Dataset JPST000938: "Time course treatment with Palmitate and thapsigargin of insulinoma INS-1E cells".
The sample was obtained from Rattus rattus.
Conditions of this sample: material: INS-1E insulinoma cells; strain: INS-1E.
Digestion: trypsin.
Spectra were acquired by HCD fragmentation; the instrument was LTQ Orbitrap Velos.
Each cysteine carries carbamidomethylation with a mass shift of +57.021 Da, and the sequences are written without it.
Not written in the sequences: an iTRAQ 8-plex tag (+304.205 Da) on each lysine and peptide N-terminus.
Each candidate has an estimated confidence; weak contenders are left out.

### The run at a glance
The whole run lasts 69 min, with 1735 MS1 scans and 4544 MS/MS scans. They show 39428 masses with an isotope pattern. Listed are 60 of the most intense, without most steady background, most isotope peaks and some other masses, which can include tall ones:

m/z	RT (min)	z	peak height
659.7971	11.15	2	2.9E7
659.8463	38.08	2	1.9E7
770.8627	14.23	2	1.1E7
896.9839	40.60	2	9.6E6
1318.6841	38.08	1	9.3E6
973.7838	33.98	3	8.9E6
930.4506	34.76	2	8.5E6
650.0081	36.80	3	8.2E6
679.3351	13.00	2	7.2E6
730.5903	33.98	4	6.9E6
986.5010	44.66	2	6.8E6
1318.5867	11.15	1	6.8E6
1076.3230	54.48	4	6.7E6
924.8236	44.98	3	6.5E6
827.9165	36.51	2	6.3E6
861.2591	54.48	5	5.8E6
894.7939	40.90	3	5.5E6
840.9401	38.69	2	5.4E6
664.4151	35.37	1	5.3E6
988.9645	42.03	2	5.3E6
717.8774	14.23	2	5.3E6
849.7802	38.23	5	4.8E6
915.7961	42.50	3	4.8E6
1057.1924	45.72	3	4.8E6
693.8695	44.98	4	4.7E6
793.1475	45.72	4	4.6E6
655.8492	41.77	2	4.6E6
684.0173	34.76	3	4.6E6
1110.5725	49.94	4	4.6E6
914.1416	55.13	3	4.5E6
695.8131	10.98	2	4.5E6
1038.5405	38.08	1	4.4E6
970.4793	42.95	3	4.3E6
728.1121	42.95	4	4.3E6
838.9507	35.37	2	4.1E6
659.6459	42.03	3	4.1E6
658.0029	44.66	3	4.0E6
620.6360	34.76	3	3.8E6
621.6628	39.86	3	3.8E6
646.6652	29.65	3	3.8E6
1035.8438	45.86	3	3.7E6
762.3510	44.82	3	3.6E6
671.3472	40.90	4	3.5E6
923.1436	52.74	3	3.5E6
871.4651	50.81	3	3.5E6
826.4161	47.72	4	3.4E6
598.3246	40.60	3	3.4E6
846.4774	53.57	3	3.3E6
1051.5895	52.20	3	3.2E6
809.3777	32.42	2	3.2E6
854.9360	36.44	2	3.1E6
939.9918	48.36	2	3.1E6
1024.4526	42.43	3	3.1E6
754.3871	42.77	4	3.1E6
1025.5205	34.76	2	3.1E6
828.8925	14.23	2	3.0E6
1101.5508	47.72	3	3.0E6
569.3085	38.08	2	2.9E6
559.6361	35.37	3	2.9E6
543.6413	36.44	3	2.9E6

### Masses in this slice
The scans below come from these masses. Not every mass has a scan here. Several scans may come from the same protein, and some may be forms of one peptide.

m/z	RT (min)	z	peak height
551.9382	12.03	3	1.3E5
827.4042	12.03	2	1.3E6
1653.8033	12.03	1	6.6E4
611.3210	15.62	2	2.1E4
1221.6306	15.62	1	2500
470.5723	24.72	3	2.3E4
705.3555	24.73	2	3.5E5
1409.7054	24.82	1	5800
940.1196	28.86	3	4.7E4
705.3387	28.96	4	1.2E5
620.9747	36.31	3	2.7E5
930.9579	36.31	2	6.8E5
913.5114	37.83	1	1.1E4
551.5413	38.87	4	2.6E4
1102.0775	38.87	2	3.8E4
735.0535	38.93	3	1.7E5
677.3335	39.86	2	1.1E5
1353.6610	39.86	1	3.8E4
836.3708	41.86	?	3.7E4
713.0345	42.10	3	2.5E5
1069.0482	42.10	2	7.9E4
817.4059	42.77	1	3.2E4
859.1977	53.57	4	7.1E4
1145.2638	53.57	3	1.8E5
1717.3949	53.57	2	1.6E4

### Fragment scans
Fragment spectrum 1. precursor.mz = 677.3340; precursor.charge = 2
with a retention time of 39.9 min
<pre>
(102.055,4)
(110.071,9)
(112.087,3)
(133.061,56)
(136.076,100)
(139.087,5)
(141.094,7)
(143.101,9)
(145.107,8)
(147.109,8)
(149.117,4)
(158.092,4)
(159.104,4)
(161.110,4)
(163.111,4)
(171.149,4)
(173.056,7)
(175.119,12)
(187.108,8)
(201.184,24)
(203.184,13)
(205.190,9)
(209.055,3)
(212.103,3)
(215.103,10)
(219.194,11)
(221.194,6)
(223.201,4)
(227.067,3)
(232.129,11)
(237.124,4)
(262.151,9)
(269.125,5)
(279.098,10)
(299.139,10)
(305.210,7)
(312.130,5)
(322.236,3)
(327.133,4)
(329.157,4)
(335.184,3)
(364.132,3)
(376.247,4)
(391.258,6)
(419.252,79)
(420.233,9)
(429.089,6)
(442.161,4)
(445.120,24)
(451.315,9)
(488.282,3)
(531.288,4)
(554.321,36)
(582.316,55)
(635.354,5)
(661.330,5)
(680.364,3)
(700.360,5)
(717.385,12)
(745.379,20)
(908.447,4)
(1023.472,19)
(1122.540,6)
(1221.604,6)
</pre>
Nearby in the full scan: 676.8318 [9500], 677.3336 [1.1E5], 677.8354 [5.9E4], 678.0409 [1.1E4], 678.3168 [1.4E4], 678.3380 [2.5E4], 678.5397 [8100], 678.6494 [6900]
Ions assigned:
m/z 133.061: y1
m/z 232.129: y2
m/z 419.252: b1
m/z 582.316: b2
m/z 745.379: b3
m/z 908.447: b4
m/z 1023.472: b5
m/z 1122.540: b6
m/z 1221.604: b7
m/z 215.103: y2-NH3
m/z 391.258: a1
m/z 554.321: a2
m/z 717.385: a3
m/z 279.098: internal YD
m/z 299.139: internal YY-CO
m/z 327.133: internal YY
m/z 442.161: internal YYD
m/z 136.076: immonium Y
m/z 305.210: whole tag
Call: NYYYDVVN, probability 99%

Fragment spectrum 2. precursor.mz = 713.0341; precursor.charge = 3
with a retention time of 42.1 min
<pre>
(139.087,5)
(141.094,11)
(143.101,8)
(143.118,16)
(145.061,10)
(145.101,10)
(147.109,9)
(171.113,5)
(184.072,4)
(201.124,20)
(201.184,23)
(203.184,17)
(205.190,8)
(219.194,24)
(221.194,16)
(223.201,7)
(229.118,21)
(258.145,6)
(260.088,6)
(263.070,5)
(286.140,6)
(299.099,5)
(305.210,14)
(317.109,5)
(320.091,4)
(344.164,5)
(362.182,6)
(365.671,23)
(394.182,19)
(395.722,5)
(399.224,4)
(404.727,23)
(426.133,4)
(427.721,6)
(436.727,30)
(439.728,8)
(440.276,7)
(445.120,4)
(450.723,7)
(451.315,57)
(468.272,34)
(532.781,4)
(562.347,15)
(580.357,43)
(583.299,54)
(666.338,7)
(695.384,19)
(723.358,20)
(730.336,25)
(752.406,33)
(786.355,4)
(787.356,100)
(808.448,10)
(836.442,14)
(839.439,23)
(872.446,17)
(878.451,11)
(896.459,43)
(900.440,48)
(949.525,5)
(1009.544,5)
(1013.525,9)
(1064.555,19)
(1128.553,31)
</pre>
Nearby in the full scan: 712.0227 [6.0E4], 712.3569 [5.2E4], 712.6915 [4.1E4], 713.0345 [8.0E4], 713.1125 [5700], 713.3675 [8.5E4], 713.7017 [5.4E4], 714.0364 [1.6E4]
Ions assigned:
m/z 451.315: y1
m/z 580.357: y2
m/z 695.384: y3
m/z 752.406: y4
m/z 839.439: y5
m/z 896.459: y6
m/z 1009.544: y7
m/z 468.272: b1
m/z 583.299: b2
m/z 730.336: b3
m/z 787.356: b4
m/z 900.440: b5
m/z 1013.525: b6
m/z 1128.553: b7
m/z 562.347: y2-H2O
m/z 878.451: y6-H2O
m/z 439.728: y6-H2O(2+)
m/z 666.338: b3-CH4SO
m/z 723.358: b4-CH4SO
m/z 836.442: b5-CH4SO
m/z 949.525: b6-CH4SO
m/z 1064.555: b7-CH4SO
m/z 440.276: a1
m/z 872.446: a5
m/z 143.118: internal GI-CO
m/z 145.061: internal GS
m/z 171.113: internal GI
m/z 201.124: internal LD-CO
m/z 229.118: internal LD
m/z 258.145: internal LGS
m/z 260.088: internal SGD
m/z 263.070: internal DM[+15.9949]
m/z 286.140: internal DLG
m/z 317.109: internal GSGD
m/z 320.091: internal DM[+15.9949]G
m/z 399.224: internal GILD
m/z 305.210: whole tag
Call: YDM[+15.9949]GILDLGSGDEK, probability 99%

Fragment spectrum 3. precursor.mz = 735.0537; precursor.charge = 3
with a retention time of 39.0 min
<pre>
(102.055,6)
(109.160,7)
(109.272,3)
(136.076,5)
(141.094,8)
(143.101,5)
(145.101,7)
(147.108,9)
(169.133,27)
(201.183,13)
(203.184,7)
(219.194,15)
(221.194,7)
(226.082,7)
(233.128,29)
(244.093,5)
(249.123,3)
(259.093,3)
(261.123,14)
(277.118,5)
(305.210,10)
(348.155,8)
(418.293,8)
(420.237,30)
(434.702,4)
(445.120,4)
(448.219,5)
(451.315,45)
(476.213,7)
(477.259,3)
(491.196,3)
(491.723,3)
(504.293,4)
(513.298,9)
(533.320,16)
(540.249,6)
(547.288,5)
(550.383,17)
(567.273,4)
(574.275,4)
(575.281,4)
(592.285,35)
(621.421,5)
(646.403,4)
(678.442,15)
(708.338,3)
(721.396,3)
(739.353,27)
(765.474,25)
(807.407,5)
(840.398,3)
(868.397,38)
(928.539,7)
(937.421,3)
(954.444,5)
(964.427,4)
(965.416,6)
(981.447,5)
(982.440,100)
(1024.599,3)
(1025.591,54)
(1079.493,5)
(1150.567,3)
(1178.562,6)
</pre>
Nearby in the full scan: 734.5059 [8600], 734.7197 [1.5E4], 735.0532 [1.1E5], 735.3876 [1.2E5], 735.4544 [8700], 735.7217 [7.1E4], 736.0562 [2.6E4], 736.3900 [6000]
Ions assigned:
m/z 451.315: y1
m/z 550.383: y2
m/z 621.421: y3
m/z 678.442: y4
m/z 765.474: y5
m/z 928.539: y6
m/z 1025.591: y7
m/z 513.298: y7(2+)
m/z 420.237: b1
m/z 477.259: b2
m/z 592.285: b3
m/z 739.353: b4
m/z 868.397: b5
m/z 982.440: b6
m/z 1079.493: b7
m/z 1178.562: b8
m/z 504.293: y7-H2O(2+)
m/z 574.275: b3-H2O
m/z 964.427: b6-H2O
m/z 965.416: b6-NH3
m/z 840.398: a5
m/z 954.444: a6
m/z 1150.567: a8
m/z 226.082: internal EN-H2O
m/z 233.128: internal PY-CO
m/z 244.093: internal EN
m/z 249.123: internal FE-CO
m/z 261.123: internal PY
m/z 277.118: internal FE
m/z 348.155: internal PYS
m/z 476.213: internal PYSGA
m/z 575.281: internal PYSGAV
m/z 102.055: immonium E
m/z 136.076: immonium Y
m/z 305.210: whole tag
Call: DGDFENPVPYSGAVK, probability 99%

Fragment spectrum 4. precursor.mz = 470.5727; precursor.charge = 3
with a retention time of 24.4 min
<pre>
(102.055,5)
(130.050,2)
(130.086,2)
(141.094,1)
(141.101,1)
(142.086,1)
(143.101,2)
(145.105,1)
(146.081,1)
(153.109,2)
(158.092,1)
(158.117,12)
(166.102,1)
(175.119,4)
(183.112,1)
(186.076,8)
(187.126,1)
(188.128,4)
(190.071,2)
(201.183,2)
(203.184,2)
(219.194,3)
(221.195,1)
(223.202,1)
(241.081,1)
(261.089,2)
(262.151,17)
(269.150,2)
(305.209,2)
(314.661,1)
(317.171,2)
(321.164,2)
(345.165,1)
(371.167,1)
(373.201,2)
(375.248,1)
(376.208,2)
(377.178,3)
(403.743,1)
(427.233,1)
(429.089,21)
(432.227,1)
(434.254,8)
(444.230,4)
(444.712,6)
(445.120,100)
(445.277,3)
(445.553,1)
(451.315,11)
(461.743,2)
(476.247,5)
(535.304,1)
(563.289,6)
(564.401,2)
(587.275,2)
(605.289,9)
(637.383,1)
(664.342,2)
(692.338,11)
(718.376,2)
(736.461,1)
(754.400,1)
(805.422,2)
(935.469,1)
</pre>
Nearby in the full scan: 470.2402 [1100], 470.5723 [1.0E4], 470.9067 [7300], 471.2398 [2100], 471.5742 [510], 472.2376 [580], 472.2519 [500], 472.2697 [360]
Ions assigned:
m/z 175.119: y1
m/z 262.151: y2
m/z 377.178: y3
m/z 476.247: y4
m/z 605.289: y5
m/z 718.376: y6
m/z 434.254: b1
m/z 692.338: b3
m/z 805.422: b4
m/z 158.092: y1-NH3
m/z 587.275: y5-H2O
m/z 535.304: a2
m/z 664.342: a3
m/z 102.055: immonium E
m/z 305.209: whole tag
Call: EEEIEVDSR, probability 99%

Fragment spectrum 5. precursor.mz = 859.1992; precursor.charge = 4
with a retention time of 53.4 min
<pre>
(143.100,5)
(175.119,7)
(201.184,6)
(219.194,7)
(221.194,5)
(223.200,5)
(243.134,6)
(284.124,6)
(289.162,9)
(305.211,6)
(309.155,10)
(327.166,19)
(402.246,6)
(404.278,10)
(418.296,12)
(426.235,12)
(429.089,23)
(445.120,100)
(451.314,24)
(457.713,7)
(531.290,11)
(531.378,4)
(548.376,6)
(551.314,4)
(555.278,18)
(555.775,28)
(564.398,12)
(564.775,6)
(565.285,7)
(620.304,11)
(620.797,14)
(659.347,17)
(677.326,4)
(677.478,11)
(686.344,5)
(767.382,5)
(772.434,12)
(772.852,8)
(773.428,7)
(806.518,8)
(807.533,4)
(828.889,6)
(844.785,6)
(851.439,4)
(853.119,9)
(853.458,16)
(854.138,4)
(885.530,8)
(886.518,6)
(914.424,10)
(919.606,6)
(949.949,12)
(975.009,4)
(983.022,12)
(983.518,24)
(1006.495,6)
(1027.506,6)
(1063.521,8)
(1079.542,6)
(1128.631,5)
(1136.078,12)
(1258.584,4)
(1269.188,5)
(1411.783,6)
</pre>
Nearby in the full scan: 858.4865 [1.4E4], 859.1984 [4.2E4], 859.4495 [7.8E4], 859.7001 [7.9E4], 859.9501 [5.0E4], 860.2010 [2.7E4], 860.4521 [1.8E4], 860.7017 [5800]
Ions assigned:
m/z 175.119: y1
m/z 289.162: y2
m/z 402.246: y3
m/z 531.290: y4
m/z 659.347: y5
m/z 772.434: y6
m/z 885.530: y7
m/z 983.022: y17(2+)
m/z 404.278: b1
m/z 551.314: b2
m/z 767.382: b4
m/z 914.424: b5
m/z 1027.506: b6
m/z 305.211: whole tag
m/z 773.428: y6 M+1
m/z 886.518: y7 M+1
m/z 983.518: y17(2+) M+1
Call: VM[+15.9949]SEM[+15.9949]LTELVPTQVEPADLELLQELNR, probability 99%

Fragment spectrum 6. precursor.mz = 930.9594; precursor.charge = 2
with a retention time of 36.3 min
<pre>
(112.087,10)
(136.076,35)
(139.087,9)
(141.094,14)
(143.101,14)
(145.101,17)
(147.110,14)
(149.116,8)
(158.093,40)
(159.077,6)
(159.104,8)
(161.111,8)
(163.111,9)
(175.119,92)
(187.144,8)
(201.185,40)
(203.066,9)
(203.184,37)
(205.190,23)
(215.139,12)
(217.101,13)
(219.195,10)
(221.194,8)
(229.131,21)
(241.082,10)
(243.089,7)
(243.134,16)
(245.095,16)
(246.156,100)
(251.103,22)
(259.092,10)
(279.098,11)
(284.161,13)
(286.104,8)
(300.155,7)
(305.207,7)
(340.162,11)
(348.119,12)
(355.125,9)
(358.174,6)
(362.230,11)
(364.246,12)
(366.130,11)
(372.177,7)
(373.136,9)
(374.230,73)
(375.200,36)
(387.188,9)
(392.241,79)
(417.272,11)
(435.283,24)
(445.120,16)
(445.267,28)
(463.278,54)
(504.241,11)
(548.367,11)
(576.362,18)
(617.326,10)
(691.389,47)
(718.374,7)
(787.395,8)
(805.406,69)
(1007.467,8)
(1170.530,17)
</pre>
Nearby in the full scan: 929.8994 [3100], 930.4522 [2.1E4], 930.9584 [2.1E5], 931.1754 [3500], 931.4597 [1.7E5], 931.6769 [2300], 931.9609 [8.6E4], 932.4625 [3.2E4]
Ions assigned:
m/z 175.119: y1
m/z 246.156: y2
m/z 375.200: y3
m/z 504.241: y4
m/z 617.326: y5
m/z 718.374: y6
m/z 805.406: y7
m/z 1007.467: y9
m/z 1170.530: y10
m/z 392.241: b1
m/z 463.278: b2
m/z 576.362: b3
m/z 691.389: b4
m/z 158.093: y1-NH3
m/z 229.131: y2-NH3
m/z 358.174: y3-NH3
m/z 787.395: y7-H2O
m/z 445.267: b2-H2O
m/z 364.246: a1
m/z 435.283: a2
m/z 548.367: a3
m/z 187.144: internal TL-CO
m/z 203.066: internal SD
m/z 215.139: internal TL
m/z 241.082: internal EE-H2O
m/z 243.134: internal LE
m/z 251.103: internal YS
m/z 259.092: internal EE
m/z 279.098: internal DY
m/z 300.155: internal AID
m/z 348.119: internal DYS-H2O
m/z 366.130: internal DYS
m/z 372.177: internal LEE
m/z 112.087: immonium R-NH3
m/z 136.076: immonium Y
m/z 305.207: whole tag
Call: SAIDYSDSTLEEAR, probability 99%

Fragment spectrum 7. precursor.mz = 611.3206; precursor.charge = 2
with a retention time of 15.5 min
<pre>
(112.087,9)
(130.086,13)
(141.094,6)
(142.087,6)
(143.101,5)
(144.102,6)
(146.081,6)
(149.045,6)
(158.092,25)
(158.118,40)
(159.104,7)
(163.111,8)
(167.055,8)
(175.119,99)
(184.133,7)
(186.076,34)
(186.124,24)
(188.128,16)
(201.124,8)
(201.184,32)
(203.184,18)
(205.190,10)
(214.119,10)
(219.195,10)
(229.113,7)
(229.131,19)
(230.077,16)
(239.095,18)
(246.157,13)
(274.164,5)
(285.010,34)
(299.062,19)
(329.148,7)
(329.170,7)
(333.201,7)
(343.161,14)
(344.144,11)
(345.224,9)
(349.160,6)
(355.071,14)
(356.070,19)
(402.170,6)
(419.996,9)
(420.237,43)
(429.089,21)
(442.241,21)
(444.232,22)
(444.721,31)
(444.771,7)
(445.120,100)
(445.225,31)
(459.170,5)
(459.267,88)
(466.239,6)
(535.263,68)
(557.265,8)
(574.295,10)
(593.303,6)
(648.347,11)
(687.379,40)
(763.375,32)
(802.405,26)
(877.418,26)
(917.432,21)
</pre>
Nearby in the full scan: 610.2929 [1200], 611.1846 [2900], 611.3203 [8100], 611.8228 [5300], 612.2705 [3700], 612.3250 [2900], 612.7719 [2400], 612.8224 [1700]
Ions assigned:
m/z 175.119: y1
m/z 246.157: y2
m/z 345.224: y3
m/z 459.267: y4
m/z 574.295: y5
m/z 687.379: y6
m/z 802.405: y7
m/z 420.237: b1
m/z 535.263: b2
m/z 648.347: b3
m/z 763.375: b4
m/z 877.418: b5
m/z 158.092: y1-NH3
m/z 229.131: y2-NH3
m/z 442.241: y4-NH3
m/z 557.265: y5-NH3
m/z 186.124: internal NV-CO
m/z 201.124: internal DI-CO
m/z 214.119: internal NV
m/z 229.113: internal DI
m/z 230.077: internal DN
m/z 329.148: internal DNV
m/z 343.161: internal IDN
m/z 344.144: internal DID
m/z 112.087: immonium R-NH3
Call: DDIDNVAR, probability 99%

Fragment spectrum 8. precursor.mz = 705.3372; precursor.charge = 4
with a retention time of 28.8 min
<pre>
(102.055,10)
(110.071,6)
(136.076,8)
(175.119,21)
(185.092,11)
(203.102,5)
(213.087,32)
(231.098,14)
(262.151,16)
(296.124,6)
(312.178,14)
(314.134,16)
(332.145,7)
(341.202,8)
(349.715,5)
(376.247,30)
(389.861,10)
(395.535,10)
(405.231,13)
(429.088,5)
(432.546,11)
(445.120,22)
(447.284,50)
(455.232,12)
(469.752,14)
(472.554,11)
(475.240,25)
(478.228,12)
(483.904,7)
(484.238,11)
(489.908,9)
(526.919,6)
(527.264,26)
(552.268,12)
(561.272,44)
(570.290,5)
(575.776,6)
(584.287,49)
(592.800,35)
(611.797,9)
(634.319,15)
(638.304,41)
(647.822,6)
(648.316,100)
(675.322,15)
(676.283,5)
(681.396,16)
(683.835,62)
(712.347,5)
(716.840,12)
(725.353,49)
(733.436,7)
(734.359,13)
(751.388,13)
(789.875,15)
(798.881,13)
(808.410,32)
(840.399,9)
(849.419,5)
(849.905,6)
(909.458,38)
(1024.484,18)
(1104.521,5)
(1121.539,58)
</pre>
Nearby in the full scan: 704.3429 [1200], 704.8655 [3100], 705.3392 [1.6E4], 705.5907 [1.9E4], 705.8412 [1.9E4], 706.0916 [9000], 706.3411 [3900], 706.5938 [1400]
Ions assigned:
m/z 175.119: y1
m/z 312.178: y2
m/z 475.240: y3
m/z 638.304: y4
m/z 751.388: y5
m/z 808.410: y6
m/z 909.458: y7
m/z 455.232: y7(2+)
m/z 1024.484: y8
m/z 1121.539: y9
m/z 561.272: y9(2+)
m/z 611.797: y10(2+)
m/z 376.247: b1
m/z 447.284: b2
m/z 681.396: b4
m/z 341.202: b4(2+)
m/z 405.231: b5(2+)
m/z 469.752: b6(2+)
m/z 527.264: b7(2+)
m/z 584.287: b8(2+)
m/z 648.316: b9(2+)
m/z 683.835: b10(2+)
m/z 734.359: b11(2+)
m/z 798.881: b12(2+)
m/z 552.268: y9-H2O(2+)
m/z 575.776: b8-NH3(2+)
m/z 675.322: b10-NH3(2+)
m/z 725.353: b11-H2O(2+)
m/z 789.875: b12-H2O(2+)
m/z 840.399: b13-H2O(2+)
m/z 185.092: internal PD-CO
m/z 203.102: internal TE-CO
m/z 213.087: internal PD
m/z 231.098: internal TE
m/z 296.124: internal TPD-H2O
m/z 314.134: internal TPD
m/z 332.145: internal TET
m/z 484.238: internal PDTGL
m/z 102.055: immonium E
m/z 110.071: immonium H
m/z 136.076: immonium Y
Call: AAPHQEDNQATETPDTGLYYHR, probability 99%

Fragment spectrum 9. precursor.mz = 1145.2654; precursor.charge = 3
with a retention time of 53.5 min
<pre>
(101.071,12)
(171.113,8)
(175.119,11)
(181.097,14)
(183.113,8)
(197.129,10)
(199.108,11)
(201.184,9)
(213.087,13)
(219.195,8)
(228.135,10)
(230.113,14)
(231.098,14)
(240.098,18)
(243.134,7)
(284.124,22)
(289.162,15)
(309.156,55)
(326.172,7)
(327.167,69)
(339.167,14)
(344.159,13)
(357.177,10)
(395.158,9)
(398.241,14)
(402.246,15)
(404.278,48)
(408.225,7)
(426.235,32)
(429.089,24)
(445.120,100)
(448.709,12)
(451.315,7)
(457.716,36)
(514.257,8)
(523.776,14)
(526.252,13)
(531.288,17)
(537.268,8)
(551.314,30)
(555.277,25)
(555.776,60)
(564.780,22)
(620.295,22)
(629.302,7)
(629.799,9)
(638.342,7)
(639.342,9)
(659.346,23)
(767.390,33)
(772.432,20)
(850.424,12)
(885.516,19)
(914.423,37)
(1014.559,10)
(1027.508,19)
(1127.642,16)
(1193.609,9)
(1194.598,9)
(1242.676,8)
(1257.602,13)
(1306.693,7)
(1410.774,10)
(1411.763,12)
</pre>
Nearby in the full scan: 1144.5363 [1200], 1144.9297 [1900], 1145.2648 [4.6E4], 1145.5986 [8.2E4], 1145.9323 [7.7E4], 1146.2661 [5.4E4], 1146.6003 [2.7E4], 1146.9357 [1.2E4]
Same neutral mass as scan 5, at another charge and at about the same time. The peaks in common include scan 5's b6, y1, y2, y3, y4, y5, y6 and y7.
Ions assigned:
m/z 175.119: y1
m/z 289.162: y2
m/z 402.246: y3
m/z 531.288: y4
m/z 659.346: y5
m/z 772.432: y6
m/z 885.516: y7
m/z 1014.559: y8
m/z 1127.642: y9
m/z 1242.676: y10
m/z 404.278: b1
m/z 551.314: b2
m/z 638.342: b3
m/z 767.390: b4
m/z 914.423: b5
m/z 1027.508: b6
m/z 1257.602: b8
m/z 514.257: y4-NH3
m/z 850.424: b5-CH4SO
m/z 1193.609: b8-CH4SO
m/z 1306.693: b9-CH4SO
m/z 284.124: internal PAD
m/z 309.156: internal PTQ-H2O
m/z 326.172: internal VEP
m/z 327.167: internal PTQ
m/z 339.167: internal QVE-H2O
m/z 357.177: internal QVE
m/z 426.235: internal VPTQ
m/z 526.252: internal PADLE
m/z 555.277: internal PTQVE
m/z 639.342: internal PADLEL
m/z 101.071: immonium Q
m/z 1194.598: b8-CH4SO M+1
Call: VM[+15.9949]SEM[+15.9949]LTELVPTQVEPADLELLQELNR, probability 99%

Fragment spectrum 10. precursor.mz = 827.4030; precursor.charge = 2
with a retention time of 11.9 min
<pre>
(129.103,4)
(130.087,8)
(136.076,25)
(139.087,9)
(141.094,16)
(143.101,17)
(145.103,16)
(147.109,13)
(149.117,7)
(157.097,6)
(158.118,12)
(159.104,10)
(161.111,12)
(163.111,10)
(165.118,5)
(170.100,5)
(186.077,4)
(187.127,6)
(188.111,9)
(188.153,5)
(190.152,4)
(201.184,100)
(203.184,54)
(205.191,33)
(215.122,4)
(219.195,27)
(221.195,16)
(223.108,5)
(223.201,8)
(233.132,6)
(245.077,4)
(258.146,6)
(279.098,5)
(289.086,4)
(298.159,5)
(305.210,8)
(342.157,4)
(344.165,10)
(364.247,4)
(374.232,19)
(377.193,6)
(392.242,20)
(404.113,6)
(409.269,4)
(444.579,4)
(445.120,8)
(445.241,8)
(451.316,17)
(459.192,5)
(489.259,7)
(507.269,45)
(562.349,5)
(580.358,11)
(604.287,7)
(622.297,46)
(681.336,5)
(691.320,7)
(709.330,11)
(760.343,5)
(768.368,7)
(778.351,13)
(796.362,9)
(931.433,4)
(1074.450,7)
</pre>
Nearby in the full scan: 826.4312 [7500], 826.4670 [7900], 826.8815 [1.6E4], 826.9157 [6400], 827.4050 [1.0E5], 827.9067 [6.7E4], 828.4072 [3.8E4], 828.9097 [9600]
Ions assigned:
m/z 451.316: y1
m/z 580.358: y2
m/z 392.242: b1
m/z 507.269: b2
m/z 622.297: b3
m/z 709.330: b4
m/z 796.362: b5
m/z 1074.450: b7
m/z 562.349: y2-H2O
m/z 489.259: b2-H2O
m/z 604.287: b3-H2O
m/z 691.320: b4-H2O
m/z 778.351: b5-H2O
m/z 364.247: a1
m/z 681.336: a4
m/z 768.368: a5
m/z 136.076: immonium Y
m/z 305.210: whole tag
Call: SDDSSYDEK, probability 99%

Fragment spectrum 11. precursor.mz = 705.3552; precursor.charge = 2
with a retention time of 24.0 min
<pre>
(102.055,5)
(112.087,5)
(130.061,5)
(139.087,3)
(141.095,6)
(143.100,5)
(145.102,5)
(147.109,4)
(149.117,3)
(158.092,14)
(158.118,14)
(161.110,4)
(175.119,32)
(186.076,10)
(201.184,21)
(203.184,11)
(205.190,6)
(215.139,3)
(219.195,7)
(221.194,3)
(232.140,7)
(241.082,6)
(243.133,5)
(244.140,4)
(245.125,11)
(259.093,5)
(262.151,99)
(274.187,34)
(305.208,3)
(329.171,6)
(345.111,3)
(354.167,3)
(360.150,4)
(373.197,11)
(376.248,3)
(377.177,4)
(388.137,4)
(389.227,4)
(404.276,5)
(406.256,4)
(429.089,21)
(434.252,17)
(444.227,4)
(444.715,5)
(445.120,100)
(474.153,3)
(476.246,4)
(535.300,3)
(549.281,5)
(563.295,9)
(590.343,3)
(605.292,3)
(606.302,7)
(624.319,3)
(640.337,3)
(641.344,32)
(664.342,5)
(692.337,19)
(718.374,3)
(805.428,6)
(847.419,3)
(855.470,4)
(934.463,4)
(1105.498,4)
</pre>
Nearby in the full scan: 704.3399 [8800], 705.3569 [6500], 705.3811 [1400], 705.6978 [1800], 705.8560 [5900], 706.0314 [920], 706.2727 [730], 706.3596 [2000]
Same neutral mass as scan 4, in a different charge state and at about the same time. Recurring here: that scan's b3, b4, y1, y2, y3, y4, y5 and y6.
Ions assigned:
m/z 175.119: y1
m/z 262.151: y2
m/z 377.177: y3
m/z 476.246: y4
m/z 605.292: y5
m/z 718.374: y6
m/z 847.419: y7
m/z 434.252: b1
m/z 563.295: b2
m/z 692.337: b3
m/z 805.428: b4
m/z 934.463: b5
m/z 158.092: y1-NH3
m/z 244.140: y2-H2O
m/z 245.125: y2-NH3
m/z 360.150: y3-NH3
m/z 406.256: a1
m/z 535.300: a2
m/z 664.342: a3
m/z 102.055: immonium E
m/z 112.087: immonium R-NH3
m/z 305.208: whole tag
Call: EEEIEVDSR, probability 99%

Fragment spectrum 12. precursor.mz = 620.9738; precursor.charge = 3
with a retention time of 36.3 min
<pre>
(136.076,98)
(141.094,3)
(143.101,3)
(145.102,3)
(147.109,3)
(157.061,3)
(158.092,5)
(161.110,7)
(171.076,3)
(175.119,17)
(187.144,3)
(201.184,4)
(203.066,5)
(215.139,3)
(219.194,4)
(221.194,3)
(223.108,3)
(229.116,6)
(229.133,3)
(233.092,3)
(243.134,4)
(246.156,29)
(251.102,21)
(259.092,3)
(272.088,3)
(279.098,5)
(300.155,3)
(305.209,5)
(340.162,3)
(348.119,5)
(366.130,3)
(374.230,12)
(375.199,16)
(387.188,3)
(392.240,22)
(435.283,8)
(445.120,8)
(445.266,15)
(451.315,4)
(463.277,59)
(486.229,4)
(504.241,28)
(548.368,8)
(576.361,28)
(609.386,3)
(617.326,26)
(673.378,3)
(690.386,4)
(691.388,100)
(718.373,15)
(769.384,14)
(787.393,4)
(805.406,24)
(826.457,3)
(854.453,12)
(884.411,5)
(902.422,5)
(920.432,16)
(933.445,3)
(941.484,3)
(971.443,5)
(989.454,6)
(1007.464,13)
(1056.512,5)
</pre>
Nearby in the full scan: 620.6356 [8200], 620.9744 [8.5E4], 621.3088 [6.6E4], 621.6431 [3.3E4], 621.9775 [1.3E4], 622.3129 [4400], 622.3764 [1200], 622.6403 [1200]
Same neutral mass as scan 6, at another charge and at about the same time. Shared peaks include that scan's y1, y2, y3, y4, y5, y6, y7 and y9.
Ions assigned:
m/z 175.119: y1
m/z 246.156: y2
m/z 375.199: y3
m/z 504.241: y4
m/z 617.326: y5
m/z 718.373: y6
m/z 805.406: y7
m/z 920.432: y8
m/z 1007.464: y9
m/z 392.240: b1
m/z 463.277: b2
m/z 576.361: b3
m/z 691.388: b4
m/z 854.453: b5
m/z 941.484: b6
m/z 1056.512: b7
m/z 158.092: y1-NH3
m/z 486.229: y4-H2O
m/z 787.393: y7-H2O
m/z 902.422: y8-H2O
m/z 989.454: y9-H2O
m/z 445.266: b2-H2O
m/z 673.378: b4-H2O
m/z 435.283: a2
m/z 548.368: a3
m/z 826.457: a5
m/z 187.144: internal TL-CO
m/z 203.066: internal SD
m/z 215.139: internal TL
m/z 223.108: internal YS-CO
m/z 229.116: internal ID
m/z 233.092: internal YS-H2O
m/z 243.134: internal LE
m/z 251.102: internal YS
m/z 259.092: internal EE
m/z 279.098: internal DY
m/z 300.155: internal AID
m/z 348.119: internal DYS-H2O
m/z 366.130: internal DYS
m/z 136.076: immonium Y
m/z 305.209: whole tag
Call: SAIDYSDSTLEEAR, probability 99%

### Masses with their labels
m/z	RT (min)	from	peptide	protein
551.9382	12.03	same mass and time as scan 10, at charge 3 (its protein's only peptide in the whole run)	SDDSSYDEK	Sars1 (rests on one peptide)
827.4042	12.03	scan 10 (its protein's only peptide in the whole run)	SDDSSYDEK	Sars1 (rests on one peptide)
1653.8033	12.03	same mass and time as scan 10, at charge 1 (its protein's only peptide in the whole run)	SDDSSYDEK	Sars1 (rests on one peptide)
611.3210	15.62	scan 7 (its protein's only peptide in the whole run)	DDIDNVAR	Smarca1 (rests on one peptide)
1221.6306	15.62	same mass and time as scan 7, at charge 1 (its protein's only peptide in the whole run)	DDIDNVAR	Smarca1 (rests on one peptide)
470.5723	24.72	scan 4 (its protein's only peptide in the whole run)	EEEIEVDSR	Nolc1 (rests on one peptide)
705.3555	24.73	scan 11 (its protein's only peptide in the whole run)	EEEIEVDSR	Nolc1 (rests on one peptide)
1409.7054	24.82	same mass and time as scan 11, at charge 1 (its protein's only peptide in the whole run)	EEEIEVDSR	Nolc1 (rests on one peptide)
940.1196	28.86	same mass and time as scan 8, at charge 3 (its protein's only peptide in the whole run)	AAPHQEDNQATETPDTGLYYHR	Nucb1 (rests on one peptide)
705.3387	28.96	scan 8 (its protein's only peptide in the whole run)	AAPHQEDNQATETPDTGLYYHR	Nucb1 (rests on one peptide)
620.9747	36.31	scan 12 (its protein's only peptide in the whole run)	SAIDYSDSTLEEAR	Cars2 (rests on one peptide)
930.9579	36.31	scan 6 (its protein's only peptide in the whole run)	SAIDYSDSTLEEAR	Cars2 (rests on one peptide)
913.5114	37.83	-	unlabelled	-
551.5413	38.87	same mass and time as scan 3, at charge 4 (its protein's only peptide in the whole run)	DGDFENPVPYSGAVK	Erp29 (rests on one peptide)
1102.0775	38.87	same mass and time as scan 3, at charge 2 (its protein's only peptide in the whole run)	DGDFENPVPYSGAVK	Erp29 (rests on one peptide)
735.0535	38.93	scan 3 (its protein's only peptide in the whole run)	DGDFENPVPYSGAVK	Erp29 (rests on one peptide)
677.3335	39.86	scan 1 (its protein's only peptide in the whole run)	NYYYDVVN	Syk (rests on one peptide)
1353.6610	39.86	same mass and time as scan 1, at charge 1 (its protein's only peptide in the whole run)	NYYYDVVN	Syk (rests on one peptide)
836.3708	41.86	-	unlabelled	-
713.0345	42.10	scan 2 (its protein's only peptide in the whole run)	YDM[+15.9949]GILDLGSGDEK	Sbno1 (rests on one peptide)
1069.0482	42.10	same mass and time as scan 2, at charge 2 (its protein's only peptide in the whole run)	YDM[+15.9949]GILDLGSGDEK	Sbno1 (rests on one peptide)
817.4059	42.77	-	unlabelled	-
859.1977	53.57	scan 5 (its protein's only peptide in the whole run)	VM[+15.9949]SEM[+15.9949]LTELVPTQVEPADLELLQELNR	Tom1 (rests on one peptide)
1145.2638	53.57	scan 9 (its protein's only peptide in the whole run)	VM[+15.9949]SEM[+15.9949]LTELVPTQVEPADLELLQELNR	Tom1 (rests on one peptide)
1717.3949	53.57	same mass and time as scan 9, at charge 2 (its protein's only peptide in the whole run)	VM[+15.9949]SEM[+15.9949]LTELVPTQVEPADLELLQELNR	Tom1 (rests on one peptide)